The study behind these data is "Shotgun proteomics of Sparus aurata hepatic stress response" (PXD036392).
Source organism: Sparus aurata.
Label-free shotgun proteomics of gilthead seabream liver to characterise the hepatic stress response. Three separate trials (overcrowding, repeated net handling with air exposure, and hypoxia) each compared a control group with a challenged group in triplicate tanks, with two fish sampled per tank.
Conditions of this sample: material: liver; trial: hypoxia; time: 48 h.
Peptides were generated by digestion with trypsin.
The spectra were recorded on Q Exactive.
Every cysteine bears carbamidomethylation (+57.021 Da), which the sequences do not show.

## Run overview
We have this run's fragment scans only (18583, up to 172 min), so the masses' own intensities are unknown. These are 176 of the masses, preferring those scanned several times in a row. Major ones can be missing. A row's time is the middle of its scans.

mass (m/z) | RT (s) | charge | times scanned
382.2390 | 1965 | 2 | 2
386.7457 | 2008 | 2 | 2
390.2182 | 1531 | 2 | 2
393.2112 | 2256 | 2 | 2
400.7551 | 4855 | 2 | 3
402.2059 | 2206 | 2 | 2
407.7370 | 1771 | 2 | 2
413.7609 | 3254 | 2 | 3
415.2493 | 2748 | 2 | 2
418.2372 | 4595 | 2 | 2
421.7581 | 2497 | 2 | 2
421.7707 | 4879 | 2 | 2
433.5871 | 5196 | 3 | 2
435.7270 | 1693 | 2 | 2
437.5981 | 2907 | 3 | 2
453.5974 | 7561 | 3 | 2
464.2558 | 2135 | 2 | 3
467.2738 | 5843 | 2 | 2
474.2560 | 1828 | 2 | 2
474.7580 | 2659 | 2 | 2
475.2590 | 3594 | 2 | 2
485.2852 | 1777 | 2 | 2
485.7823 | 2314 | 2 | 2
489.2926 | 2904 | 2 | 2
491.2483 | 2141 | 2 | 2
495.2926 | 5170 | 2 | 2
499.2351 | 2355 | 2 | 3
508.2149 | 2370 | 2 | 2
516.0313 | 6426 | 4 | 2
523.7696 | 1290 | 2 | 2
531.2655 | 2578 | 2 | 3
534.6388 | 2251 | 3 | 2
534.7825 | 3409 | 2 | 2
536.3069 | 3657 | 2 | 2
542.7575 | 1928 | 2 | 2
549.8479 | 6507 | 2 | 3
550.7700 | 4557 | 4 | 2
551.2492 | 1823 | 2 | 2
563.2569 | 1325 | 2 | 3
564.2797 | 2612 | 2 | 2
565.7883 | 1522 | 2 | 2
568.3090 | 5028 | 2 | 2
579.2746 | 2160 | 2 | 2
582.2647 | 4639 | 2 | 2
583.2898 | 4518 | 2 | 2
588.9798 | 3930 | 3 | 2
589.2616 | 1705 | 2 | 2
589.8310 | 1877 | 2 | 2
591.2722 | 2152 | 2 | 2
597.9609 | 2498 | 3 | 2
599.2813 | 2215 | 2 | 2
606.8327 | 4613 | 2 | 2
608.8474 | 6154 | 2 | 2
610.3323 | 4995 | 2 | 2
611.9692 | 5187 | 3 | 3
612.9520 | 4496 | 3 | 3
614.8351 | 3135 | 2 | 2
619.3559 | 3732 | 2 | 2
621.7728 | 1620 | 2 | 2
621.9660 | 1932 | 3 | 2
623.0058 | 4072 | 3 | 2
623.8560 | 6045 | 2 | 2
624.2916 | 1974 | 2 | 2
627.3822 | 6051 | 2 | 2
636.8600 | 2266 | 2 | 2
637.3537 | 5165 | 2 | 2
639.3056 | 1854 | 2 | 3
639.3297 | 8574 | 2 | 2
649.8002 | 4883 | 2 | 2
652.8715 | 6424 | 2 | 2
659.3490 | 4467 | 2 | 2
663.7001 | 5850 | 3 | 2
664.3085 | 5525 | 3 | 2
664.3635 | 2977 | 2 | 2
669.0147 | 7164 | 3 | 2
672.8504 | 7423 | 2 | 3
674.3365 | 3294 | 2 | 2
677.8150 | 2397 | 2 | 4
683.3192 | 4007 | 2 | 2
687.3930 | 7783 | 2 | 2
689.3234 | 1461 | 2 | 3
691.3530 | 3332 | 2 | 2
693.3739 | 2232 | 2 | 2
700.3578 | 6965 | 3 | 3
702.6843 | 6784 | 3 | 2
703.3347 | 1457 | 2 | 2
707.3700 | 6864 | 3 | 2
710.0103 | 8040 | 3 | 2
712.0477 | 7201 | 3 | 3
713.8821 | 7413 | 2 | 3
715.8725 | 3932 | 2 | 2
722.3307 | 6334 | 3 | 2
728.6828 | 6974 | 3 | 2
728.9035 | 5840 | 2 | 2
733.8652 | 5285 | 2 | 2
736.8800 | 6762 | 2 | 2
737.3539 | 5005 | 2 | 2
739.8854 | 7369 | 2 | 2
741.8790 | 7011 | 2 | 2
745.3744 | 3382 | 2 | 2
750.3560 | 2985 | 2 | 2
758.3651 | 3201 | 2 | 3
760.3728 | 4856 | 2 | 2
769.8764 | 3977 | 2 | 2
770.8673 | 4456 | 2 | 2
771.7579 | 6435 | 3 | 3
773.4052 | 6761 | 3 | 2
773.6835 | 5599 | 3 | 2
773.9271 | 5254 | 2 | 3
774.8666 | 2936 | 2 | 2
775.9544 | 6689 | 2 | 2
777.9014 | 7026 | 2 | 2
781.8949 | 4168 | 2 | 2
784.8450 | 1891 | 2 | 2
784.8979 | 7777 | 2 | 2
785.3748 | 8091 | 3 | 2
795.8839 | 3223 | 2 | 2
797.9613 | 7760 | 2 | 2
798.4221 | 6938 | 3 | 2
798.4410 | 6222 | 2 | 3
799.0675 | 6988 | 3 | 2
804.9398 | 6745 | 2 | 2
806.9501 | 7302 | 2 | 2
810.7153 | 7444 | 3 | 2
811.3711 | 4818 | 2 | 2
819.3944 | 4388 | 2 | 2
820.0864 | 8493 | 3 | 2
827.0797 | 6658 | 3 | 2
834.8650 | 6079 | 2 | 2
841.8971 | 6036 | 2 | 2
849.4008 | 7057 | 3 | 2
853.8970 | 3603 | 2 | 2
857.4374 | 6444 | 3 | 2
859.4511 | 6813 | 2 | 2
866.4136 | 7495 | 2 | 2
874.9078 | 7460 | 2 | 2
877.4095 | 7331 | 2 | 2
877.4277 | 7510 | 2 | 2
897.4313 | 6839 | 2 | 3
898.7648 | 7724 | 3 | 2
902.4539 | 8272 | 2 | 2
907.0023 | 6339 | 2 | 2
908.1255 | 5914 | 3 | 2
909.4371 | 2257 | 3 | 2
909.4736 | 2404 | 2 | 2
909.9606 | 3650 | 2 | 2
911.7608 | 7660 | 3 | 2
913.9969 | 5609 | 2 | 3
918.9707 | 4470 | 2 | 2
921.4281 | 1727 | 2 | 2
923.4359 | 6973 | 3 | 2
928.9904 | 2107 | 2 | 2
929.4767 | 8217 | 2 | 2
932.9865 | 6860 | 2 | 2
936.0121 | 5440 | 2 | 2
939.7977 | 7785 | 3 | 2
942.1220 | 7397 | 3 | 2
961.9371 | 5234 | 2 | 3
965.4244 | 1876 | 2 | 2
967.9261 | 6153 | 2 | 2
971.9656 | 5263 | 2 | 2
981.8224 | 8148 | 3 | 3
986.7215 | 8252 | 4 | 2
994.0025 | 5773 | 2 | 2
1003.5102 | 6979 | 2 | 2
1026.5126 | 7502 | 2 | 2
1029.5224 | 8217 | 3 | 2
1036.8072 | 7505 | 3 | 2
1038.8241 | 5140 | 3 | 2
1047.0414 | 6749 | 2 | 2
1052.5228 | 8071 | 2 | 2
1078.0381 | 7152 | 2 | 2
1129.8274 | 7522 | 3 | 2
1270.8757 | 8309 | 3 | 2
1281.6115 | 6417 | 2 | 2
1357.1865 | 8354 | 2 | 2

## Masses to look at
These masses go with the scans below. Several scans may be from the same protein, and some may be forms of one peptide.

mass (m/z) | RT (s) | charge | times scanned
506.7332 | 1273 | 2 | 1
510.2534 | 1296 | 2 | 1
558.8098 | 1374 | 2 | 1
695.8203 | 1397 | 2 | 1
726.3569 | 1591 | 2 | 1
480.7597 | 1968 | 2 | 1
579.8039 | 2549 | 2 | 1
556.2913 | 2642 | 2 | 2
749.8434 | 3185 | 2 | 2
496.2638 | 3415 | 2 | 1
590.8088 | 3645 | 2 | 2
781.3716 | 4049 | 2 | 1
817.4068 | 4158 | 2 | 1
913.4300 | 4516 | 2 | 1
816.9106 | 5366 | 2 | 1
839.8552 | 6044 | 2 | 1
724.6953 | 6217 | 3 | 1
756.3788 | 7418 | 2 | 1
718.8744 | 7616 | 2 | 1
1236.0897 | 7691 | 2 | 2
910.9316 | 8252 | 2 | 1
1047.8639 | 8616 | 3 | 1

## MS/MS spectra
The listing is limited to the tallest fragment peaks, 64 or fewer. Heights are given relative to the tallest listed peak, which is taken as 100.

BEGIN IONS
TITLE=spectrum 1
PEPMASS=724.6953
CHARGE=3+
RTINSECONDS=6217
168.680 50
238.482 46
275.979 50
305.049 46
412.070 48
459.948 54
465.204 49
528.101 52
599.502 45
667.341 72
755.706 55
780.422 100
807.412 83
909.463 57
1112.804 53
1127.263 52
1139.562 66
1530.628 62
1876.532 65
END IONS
Peptide call: RPGVYFSPEETELDLTYR - good
From: Glucose-6-phosphate 1-dehydrogenase (G6PD, A0A671XWC8)
Peak identities: 667.341 is y5+, 780.422 is y6+, 909.463 is y7+, 1139.562 is y9+, 807.412 is b7+

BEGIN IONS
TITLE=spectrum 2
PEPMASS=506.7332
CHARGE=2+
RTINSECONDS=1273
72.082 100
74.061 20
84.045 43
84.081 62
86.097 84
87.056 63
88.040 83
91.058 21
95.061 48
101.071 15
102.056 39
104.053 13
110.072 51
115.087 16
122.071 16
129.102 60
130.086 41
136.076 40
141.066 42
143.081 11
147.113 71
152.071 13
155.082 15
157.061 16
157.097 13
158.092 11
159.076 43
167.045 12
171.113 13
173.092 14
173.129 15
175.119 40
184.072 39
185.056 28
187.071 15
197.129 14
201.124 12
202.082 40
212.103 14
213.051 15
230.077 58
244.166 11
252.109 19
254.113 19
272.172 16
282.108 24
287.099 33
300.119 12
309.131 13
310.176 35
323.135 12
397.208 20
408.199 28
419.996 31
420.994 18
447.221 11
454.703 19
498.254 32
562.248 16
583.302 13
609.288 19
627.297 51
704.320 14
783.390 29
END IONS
Peptide call: NDGVETSYK - firm
From: Complement C3-like (LOC115582874, A0A671YQN5)
Peak identities: 147.113 is y1+, 310.176 is y2+, 397.208 is y3+, 498.254 is y4+, 627.297 is y5+, 783.390 is y7+, 230.077 is b2+, 287.099 is b3+, 129.102 is y1-H2O+, 130.086 is y1-NH3+, 609.288 is y5-H2O+, 213.051 is b2-NH3+, 87.056 is a1+, 202.082 is a2+, 72.082 is imm(V), 74.061 is imm(T), 84.045 is imm(E-H2O), 84.081 is imm(K-NH3), 88.040 is imm(D), 102.056 is imm(E), 136.076 is imm(Y)

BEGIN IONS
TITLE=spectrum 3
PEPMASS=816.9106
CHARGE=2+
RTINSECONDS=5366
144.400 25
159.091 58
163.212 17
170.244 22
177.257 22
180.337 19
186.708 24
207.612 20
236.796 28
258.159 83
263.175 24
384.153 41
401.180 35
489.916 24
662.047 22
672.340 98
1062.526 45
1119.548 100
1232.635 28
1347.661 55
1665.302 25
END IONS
Peptide call: WVDLGGAYVGPTQNR - good
From: Amine oxidase (mao, A0A671TPY8)
Peak identities: 672.340 is y6+, 1062.526 is y10+, 1119.548 is y11+, 1232.635 is y12+, 1347.661 is y13+, 401.180 is b3+, 258.159 is a2+, 159.091 is imm(W)

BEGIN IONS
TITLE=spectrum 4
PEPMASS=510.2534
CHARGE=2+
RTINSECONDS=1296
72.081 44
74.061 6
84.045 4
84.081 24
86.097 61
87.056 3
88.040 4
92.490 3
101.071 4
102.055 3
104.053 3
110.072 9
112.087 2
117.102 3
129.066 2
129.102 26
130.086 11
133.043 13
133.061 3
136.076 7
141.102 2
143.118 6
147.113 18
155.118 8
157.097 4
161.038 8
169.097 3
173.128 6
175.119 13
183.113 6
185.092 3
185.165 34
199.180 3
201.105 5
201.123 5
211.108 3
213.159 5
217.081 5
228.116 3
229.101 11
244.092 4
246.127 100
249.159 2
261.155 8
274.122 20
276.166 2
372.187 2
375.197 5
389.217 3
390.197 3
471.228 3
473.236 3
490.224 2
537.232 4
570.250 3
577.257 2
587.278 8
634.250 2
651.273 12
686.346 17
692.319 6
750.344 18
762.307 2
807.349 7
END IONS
Peptide call: VIDTTDAER - firm
From: Phosphoacetylglucosamine mutase (PGM3, A0A671X0C9)
Peak identities: 175.119 is y1+, 375.197 is y3+, 490.224 is y4+, 692.319 is y6+, 807.349 is y7+, 213.159 is b2+, 185.165 is a2+, 72.081 is imm(V), 74.061 is imm(T), 84.045 is imm(E-H2O), 86.097 is imm(L/I), 88.040 is imm(D), 102.055 is imm(E), 112.087 is imm(R-NH3)

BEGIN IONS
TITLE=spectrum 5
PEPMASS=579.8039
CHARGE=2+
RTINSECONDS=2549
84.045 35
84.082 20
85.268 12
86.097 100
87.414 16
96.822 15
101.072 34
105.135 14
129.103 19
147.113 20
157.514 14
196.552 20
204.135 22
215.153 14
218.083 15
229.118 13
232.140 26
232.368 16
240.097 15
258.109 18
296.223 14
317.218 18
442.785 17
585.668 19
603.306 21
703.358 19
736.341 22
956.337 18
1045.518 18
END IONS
Peptide call: LDQVEQELGK - firm
From: ATP synthase peripheral stalk subunit OSCP, mitochondrial (ATP5O, A0A0F6MX75)
Peak identities: 147.113 is y1+, 204.135 is y2+, 317.218 is y3+, 703.358 is y6+, 1045.518 is y9+, 229.118 is b2+, 129.103 is y1-H2O+, 84.045 is imm(E-H2O), 84.082 is imm(K-NH3), 86.097 is imm(L/I), 101.072 is imm(Q)

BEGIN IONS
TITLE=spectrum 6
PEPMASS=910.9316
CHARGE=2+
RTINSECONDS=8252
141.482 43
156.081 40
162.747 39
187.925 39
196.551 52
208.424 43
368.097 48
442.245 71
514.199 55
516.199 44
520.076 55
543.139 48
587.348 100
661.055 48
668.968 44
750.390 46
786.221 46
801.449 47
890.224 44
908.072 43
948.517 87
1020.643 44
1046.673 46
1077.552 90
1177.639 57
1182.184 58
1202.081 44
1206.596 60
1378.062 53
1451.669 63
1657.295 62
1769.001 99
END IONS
Peptide call: AGLEDEEEFVDILGER - good
From: Dihydroxyacetone phosphate acyltransferase-like (gnpat2, A0A671WQ32)
Peak identities: 587.348 is y5+, 801.449 is y7+, 948.517 is y8+, 1077.552 is y9+, 1206.596 is y10+

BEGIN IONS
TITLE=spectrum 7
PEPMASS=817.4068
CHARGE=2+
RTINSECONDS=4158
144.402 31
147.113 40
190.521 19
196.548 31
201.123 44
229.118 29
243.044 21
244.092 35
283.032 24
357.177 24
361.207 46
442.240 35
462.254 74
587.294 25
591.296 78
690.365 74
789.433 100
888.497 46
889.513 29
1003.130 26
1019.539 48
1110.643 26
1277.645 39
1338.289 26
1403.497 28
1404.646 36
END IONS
Peptide call: IDQSGNMVVVETVDK - firm
From: Amine oxidase (mao, A0A671TPY8)
Peak identities: 147.113 is y1+, 361.207 is y3+, 462.254 is y4+, 591.296 is y5+, 690.365 is y6+, 789.433 is y7+, 888.497 is y8+, 1019.539 is y9+, 1277.645 is y12+, 229.118 is b2+, 357.177 is b3+, 587.294 is y11-NH3++, 201.123 is a2+, 244.092 is internal-DQ

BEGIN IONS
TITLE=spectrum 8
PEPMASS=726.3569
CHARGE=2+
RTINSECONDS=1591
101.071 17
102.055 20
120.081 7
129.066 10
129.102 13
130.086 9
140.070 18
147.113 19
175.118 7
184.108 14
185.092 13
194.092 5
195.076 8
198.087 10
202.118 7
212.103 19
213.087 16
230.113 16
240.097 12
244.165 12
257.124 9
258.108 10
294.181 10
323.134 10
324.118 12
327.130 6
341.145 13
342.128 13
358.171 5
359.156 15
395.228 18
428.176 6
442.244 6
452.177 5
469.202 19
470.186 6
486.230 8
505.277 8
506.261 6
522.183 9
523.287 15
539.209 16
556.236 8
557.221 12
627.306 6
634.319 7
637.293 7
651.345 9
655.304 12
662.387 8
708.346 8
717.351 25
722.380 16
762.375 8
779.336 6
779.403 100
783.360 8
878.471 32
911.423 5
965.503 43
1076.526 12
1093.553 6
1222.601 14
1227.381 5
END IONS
Peptide call: QTEQSVGAQQTFK - firm
From: MHC class I alpha antigen (Spau-UAA, Q38LF7)
Peak identities: 147.113 is y1+, 294.181 is y2+, 395.228 is y3+, 523.287 is y4+, 651.345 is y5+, 722.380 is y6+, 779.403 is y7+, 878.471 is y8+, 965.503 is y9+, 1093.553 is y10+, 1222.601 is y11+, 230.113 is b2+, 359.156 is b3+, 129.102 is y1-H2O+, 130.086 is y1-NH3+, 505.277 is y4-H2O+, 506.261 is y4-NH3+, 634.319 is y5-NH3+, 762.375 is y7-NH3+, 1076.526 is y10-NH3+, 212.103 is b2-H2O+, 213.087 is b2-NH3+, 341.145 is b3-H2O+, 342.128 is b3-NH3+, 469.202 is b4-H2O+, 470.186 is b4-NH3+, 556.236 is b5-H2O+, 557.221 is b5-NH3+, 655.304 is b6-H2O+, 783.360 is b8-H2O+, 911.423 is b9-H2O+, 101.071 is a1+, 202.118 is a2+, 717.351 is precursor-H2O++, 129.066 is internal-GA, 240.097 is internal-EQ-H2O, 257.124 is internal-QQ, 258.108 is internal-EQ, 358.171 is internal-QQT, 102.055 is imm(E), 120.081 is imm(F)

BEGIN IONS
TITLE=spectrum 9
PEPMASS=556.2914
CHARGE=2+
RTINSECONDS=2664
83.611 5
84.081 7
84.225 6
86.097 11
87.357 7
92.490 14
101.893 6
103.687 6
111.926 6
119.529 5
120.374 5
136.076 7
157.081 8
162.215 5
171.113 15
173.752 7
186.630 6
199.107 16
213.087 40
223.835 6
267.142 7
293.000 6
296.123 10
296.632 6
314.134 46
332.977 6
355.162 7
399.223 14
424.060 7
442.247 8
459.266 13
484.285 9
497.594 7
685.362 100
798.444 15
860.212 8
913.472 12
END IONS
Peptide call: SPEIYLAYR - fair
From: SWI/SNF related BAF chromatin remodeling complex subunit C1b (smarcc1b, A0A671WCS0), if the peptide is right
Peak identities: 685.362 is y5+, 798.444 is y6+, 314.134 is b3+, 296.123 is b3-H2O+, 86.097 is imm(L/I), 136.076 is imm(Y)

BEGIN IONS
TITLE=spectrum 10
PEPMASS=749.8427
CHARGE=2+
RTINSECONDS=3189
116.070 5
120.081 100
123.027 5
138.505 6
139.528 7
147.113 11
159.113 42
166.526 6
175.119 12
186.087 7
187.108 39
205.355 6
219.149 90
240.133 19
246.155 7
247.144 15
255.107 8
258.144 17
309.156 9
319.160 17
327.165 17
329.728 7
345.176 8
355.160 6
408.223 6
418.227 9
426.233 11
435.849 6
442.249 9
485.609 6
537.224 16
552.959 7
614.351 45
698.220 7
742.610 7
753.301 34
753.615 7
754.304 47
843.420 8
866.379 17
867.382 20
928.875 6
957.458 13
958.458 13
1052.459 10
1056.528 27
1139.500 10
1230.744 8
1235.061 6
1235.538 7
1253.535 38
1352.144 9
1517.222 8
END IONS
Peptide call: FVGGSGQISECMAR - good
From: Amine oxidase (mao, A0A671TPY8)
Peak identities: 175.119 is y1+, 246.155 is y2+, 537.224 is y4+, 753.301 is y6+, 866.379 is y7+, 247.144 is b2+, 1253.535 is b12+, 219.149 is a2+, 120.081 is imm(F)

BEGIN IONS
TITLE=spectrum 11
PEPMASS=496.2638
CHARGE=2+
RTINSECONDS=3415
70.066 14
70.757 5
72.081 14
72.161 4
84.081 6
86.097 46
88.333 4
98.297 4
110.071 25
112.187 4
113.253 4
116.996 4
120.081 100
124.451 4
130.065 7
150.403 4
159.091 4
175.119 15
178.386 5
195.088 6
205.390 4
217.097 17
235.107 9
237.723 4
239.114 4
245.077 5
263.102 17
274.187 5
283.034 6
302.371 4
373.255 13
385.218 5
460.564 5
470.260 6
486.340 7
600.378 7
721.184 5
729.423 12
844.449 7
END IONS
Peptide call: FDENIVVR - firm
From: Galectin (LOC115574269, A0A671VTX0)
Peak identities: 175.119 is y1+, 274.187 is y2+, 373.255 is y3+, 486.340 is y4+, 600.378 is y5+, 729.423 is y6+, 844.449 is y7+, 263.102 is b2+, 235.107 is a2+, 245.077 is internal-DE, 72.081 is imm(V), 86.097 is imm(L/I), 120.081 is imm(F)

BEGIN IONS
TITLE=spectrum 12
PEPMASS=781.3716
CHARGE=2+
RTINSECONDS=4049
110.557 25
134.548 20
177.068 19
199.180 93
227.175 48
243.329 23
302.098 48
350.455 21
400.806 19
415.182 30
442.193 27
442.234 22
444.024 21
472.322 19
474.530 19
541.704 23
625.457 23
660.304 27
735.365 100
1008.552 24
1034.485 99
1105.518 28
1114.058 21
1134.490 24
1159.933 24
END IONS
Peptide call: IIDDAPSDPTQDFK - good
From: Ubiquitin carboxyl-terminal hydrolase (USP5, A0A671YHY2)
Peak identities: 735.365 is y6+, 1034.485 is y9+, 1105.518 is y10+, 227.175 is b2+, 199.180 is a2+, 302.098 is internal-DDA, 415.182 is internal-IDDA, 442.193 is internal-DPTQ

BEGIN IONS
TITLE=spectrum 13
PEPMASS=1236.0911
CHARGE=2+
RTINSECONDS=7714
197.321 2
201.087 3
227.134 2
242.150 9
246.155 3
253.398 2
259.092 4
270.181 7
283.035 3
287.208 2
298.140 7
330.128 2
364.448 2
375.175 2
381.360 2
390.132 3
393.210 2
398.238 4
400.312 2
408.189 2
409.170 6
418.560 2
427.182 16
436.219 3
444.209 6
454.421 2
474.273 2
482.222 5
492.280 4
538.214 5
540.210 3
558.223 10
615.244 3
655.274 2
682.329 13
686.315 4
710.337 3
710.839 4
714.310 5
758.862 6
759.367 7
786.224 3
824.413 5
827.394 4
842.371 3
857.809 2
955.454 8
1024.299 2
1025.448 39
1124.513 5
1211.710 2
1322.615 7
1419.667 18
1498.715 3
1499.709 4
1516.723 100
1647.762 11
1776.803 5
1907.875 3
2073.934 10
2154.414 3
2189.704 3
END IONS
Peptide call: GVIQPAEEMPPPTVPMDYSWAR - firm
From: ATP-citrate synthase (ACLY, A0A671XM43)
Peak identities: 246.155 is y2+, 682.329 is y5+, 1025.448 is y8+, 1124.513 is y9+, 1322.615 is y11+, 1419.667 is y12+, 710.337 is y12++, 1516.723 is y13+, 758.862 is y13++, 1647.762 is y14+, 1776.803 is y15+, 2073.934 is y18+, 270.181 is b3+, 398.238 is b4+, 824.413 is b8+, 955.454 is b9+, 1498.715 is y13-H2O+, 201.087 is internal-AE, 242.150 is internal-IQ, 259.092 is internal-EE, 298.140 is internal-PAE, 330.128 is internal-AEE, 390.132 is internal-EEM, 393.210 is internal-PPPT, 427.182 is internal-PAEE, 492.280 is internal-PPPTV, 558.223 is internal-PAEEM, 655.274 is internal-PAEEMP, 710.839 is y12++ 13C, 759.367 is y13++ 13C, 1499.709 is y13-H2O+ 13C

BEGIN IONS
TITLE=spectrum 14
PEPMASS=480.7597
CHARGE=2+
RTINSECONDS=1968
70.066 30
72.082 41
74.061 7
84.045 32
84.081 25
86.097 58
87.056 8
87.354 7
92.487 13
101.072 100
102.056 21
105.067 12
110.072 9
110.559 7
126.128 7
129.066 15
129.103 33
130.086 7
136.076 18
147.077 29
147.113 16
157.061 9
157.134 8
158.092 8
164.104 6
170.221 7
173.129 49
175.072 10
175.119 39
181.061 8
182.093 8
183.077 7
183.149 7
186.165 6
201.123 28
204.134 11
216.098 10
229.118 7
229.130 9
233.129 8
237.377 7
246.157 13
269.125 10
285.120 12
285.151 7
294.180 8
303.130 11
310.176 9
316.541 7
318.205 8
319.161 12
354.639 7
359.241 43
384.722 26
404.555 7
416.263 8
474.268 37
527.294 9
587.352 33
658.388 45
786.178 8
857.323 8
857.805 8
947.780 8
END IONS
Peptide call: SSQALDIAR - firm
From: Thiosulfate:glutathione sulfurtransferase-like (si:ch211-161h7.8, A0A671W8U0)
Peak identities: 175.119 is y1+, 246.157 is y2+, 359.241 is y3+, 474.268 is y4+, 587.352 is y5+, 294.180 is y5++, 658.388 is y6+, 175.072 is b2+, 303.130 is b3+, 158.092 is y1-NH3+, 229.130 is y2-NH3+, 384.722 is y7-H2O++, 157.061 is b2-H2O+, 285.120 is b3-H2O+, 147.077 is a2+, 84.045 is imm(Q-NH3), 86.097 is imm(L/I), 101.072 is imm(Q)

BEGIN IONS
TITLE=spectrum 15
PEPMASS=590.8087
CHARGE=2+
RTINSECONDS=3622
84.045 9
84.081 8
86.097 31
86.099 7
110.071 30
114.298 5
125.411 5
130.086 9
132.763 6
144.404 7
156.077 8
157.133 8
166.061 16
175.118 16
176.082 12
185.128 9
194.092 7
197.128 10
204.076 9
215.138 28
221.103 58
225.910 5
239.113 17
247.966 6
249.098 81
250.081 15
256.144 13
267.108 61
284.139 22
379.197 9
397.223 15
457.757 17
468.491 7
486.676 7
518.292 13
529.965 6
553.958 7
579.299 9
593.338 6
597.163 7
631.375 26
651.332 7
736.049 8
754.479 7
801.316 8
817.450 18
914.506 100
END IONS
Peptide call: EHPWLLTER - firm
From: ATP-citrate synthase (ACLY, A0A671XM43)
Peak identities: 175.118 is y1+, 518.292 is y4+, 631.375 is y5+, 817.450 is y6+, 914.506 is y7+, 457.757 is y7++, 267.108 is b2+, 249.098 is b2-H2O+, 239.113 is a2+, 197.128 is internal-LT-H2O, 215.138 is internal-LT, 256.144 is internal-PW-CO, 284.139 is internal-PW, 397.223 is internal-PWL, 84.045 is imm(E-H2O), 86.097 is imm(L/I), 110.071 is imm(H)

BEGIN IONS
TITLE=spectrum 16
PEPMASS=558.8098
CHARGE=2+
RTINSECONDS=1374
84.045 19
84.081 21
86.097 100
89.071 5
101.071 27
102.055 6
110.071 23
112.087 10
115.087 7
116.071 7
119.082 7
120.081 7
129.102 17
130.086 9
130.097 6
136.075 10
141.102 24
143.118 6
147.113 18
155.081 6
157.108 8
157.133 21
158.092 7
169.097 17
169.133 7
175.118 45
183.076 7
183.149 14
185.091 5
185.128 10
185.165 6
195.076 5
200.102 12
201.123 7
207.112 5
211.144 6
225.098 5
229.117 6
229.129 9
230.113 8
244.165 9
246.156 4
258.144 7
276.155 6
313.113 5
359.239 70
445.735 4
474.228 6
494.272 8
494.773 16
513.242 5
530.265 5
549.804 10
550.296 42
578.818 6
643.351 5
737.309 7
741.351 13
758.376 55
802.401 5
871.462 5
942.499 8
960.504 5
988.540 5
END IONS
Compared with scan 14, the neutral mass is about 156.10 Da heavier. Recurring here: scan 14's y1+, y2+ and y3+.
Peptide call: RSSQALDIAR - firm
From: Thiosulfate:glutathione sulfurtransferase-like (si:ch211-161h7.8, A0A671W8U0)
Peak identities: 175.118 is y1+, 246.156 is y2+, 359.239 is y3+, 960.504 is y9+, 530.265 is b5+, 643.351 is b6+, 758.376 is b7+, 871.462 is b8+, 942.499 is b9+, 157.108 is y1-H2O+, 158.092 is y1-NH3+, 229.129 is y2-NH3+, 513.242 is b5-NH3+, 741.351 is b7-NH3+, 549.804 is precursor-H2O++, 550.296 is precursor-NH3++, 157.133 is internal-AL-CO, 185.128 is internal-AL, 200.102 is internal-QA, 201.123 is internal-LD-CO, 229.117 is internal-LD, 84.045 is imm(Q-NH3), 86.097 is imm(L/I), 101.071 is imm(Q), 112.087 is imm(R-NH3)

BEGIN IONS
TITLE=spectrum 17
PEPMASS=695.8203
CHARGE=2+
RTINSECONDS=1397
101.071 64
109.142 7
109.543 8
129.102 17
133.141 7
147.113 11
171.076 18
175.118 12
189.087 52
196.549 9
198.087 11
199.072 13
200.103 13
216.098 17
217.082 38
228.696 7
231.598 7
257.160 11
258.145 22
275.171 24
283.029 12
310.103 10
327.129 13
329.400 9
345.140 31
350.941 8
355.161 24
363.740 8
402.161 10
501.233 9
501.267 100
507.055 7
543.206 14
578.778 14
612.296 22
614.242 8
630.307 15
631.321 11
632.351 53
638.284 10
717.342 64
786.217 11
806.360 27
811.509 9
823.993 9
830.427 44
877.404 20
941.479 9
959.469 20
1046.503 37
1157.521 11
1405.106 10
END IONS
Peptide call: SEQSELSEPEQK - firm
From: MHC class I alpha antigen (Spau-UAA, Q38LF7)
Peak identities: 147.113 is y1+, 275.171 is y2+, 501.267 is y4+, 630.307 is y5+, 717.342 is y6+, 830.427 is y7+, 959.469 is y8+, 1046.503 is y9+, 217.082 is b2+, 345.140 is b3+, 129.102 is y1-H2O+, 257.160 is y2-H2O+, 258.145 is y2-NH3+, 612.296 is y5-H2O+, 1157.521 is y10-NH3+, 578.778 is y10-H2O++, 199.072 is b2-H2O+, 327.129 is b3-H2O+, 543.206 is b5-H2O+, 189.087 is a2+, 198.087 is internal-QS-H2O, 216.098 is internal-QS, 355.161 is internal-PEQ, 101.071 is imm(Q)

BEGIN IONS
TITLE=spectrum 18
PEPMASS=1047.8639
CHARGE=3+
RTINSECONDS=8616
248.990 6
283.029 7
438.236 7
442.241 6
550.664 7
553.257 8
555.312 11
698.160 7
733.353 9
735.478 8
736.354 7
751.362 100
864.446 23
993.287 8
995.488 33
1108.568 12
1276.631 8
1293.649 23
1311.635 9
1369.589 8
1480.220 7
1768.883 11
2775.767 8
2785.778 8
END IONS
Peptide call: LASTTVTLTNENSFQQLGQIMIPTGDFSK - tentative
From: Complement C3-like (LOC115582874, A0A671YQN5), if the peptide is right
Peak identities: 553.257 is y5+, 751.362 is y7+, 864.446 is y8+, 995.488 is y9+, 1108.568 is y10+, 1293.649 is y12+, 733.353 is y7-H2O+, 1276.631 is y12-NH3+, 555.312 is b6-H2O+

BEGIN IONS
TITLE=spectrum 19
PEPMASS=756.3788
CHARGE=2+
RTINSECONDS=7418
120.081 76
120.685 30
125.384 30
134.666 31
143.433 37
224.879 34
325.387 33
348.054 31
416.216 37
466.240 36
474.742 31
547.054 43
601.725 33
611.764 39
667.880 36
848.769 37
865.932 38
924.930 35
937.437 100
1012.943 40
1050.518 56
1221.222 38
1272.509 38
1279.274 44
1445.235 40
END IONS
Peptide call: ISNFINELDSGFR - good
From: Translin (TSN, A0A671XMP1)
Peak identities: 466.240 is y4+, 937.437 is y8+, 1050.518 is y9+, 120.081 is imm(F)

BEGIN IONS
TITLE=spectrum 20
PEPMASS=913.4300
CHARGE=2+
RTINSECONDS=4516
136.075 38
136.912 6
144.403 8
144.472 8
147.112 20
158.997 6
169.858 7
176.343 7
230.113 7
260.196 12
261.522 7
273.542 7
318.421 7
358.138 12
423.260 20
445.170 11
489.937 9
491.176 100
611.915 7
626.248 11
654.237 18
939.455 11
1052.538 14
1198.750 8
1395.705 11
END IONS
Peptide call: unidentified

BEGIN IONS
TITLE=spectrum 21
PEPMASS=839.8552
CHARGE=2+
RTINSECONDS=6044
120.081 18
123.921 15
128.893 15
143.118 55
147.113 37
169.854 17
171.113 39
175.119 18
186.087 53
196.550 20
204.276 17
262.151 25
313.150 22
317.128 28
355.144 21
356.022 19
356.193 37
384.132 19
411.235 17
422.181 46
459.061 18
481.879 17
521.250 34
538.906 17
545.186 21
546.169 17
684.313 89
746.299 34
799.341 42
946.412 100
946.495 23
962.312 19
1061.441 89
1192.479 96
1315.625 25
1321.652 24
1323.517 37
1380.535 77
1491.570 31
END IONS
Peptide call: AVQGMMDFDYVCSR - firm
From: ATP-citrate synthase (ACLY, A0A671XM43)
Peak identities: 175.119 is y1+, 262.151 is y2+, 422.181 is y3+, 521.250 is y4+, 684.313 is y5+, 799.341 is y6+, 946.412 is y7+, 1061.441 is y8+, 1192.479 is y9+, 1323.517 is y10+, 1380.535 is y11+, 171.113 is b2+, 356.193 is b4+, 1491.570 is y12-NH3+, 143.118 is a2+, 186.087 is internal-QG, 317.128 is internal-QGM, 120.081 is imm(F)

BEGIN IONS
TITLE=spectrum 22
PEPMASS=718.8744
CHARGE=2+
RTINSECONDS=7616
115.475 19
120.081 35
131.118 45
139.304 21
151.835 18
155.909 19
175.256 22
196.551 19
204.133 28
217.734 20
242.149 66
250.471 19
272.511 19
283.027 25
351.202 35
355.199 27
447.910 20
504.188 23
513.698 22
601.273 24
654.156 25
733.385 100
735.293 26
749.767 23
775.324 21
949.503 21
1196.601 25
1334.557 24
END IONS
Peptide call: LQFTDVPGDIFGK - good
From: Glucose-6-phosphate 1-dehydrogenase (G6PD, A0A671XWC8)
Peak identities: 204.133 is y2+, 351.202 is y3+, 733.385 is y7+, 242.149 is b2+, 120.081 is imm(F)

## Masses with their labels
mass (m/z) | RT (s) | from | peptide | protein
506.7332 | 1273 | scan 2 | NDGVETSYK | Complement C3-like (A0A671YQN5)
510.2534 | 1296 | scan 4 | VIDTTDAER | PGM3
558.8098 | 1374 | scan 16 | RSSQALDIAR | si:ch211-161h7.8
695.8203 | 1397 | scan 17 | SEQSELSEPEQK | Spau-UAA
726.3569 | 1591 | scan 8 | QTEQSVGAQQTFK | Spau-UAA
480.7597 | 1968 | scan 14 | SSQALDIAR | si:ch211-161h7.8
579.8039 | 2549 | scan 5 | LDQVEQELGK | ATP5O
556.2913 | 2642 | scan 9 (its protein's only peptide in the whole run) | SPEIYLAYR (uncertain) | smarcc1b, if the peptide is right (rests on one peptide)
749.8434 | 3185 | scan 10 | FVGGSGQISECMAR | mao
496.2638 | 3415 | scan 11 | FDENIVVR | Galectin (A0A671VTX0)
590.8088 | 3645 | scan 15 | EHPWLLTER | ACLY
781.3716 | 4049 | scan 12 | IIDDAPSDPTQDFK | USP5
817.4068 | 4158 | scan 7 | IDQSGNMVVVETVDK | mao
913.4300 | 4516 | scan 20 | unknown | -
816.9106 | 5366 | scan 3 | WVDLGGAYVGPTQNR | mao
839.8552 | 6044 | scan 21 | AVQGMMDFDYVCSR | ACLY
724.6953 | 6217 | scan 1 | RPGVYFSPEETELDLTYR | G6PD
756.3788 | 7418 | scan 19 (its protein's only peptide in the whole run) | ISNFINELDSGFR | TSN (rests on one peptide)
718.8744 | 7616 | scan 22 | LQFTDVPGDIFGK | G6PD
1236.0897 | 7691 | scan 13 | GVIQPAEEMPPPTVPMDYSWAR | ACLY
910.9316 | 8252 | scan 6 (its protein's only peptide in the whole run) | AGLEDEEEFVDILGER | gnpat2 (rests on one peptide)
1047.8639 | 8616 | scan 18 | LASTTVTLTNENSFQQLGQIMIPTGDFSK (uncertain) | Complement C3-like (A0A671YQN5), if the peptide is right

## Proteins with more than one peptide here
- Scans 1 and 22: 2 peptides of Glucose-6-phosphate 1-dehydrogenase (G6PD, A0A671XWC8). These scans cover residues 396-408 and 433-450 of its 540 residues.
- Scans 3, 7 and 10: 3 peptides of Amine oxidase (mao, A0A671TPY8). These scans cover residues 104-118, 261-274 and 289-303 of its 574 residues.
- Scans 8 and 17: 2 peptides of MHC class I alpha antigen (Spau-UAA, Q38LF7). These scans cover residues 82-94 and 356-367 of its 374 residues.
- Scans 13, 15 and 21: 3 peptides of ATP-citrate synthase (ACLY, A0A671XM43). These scans cover residues 46-54, 510-523 and 810-831 of its 1103 residues.
- Scans 14 and 16: 2 peptides of Thiosulfate:glutathione sulfurtransferase-like (si:ch211-161h7.8, A0A671W8U0). These scans cover residues 140-149 of its 172 residues.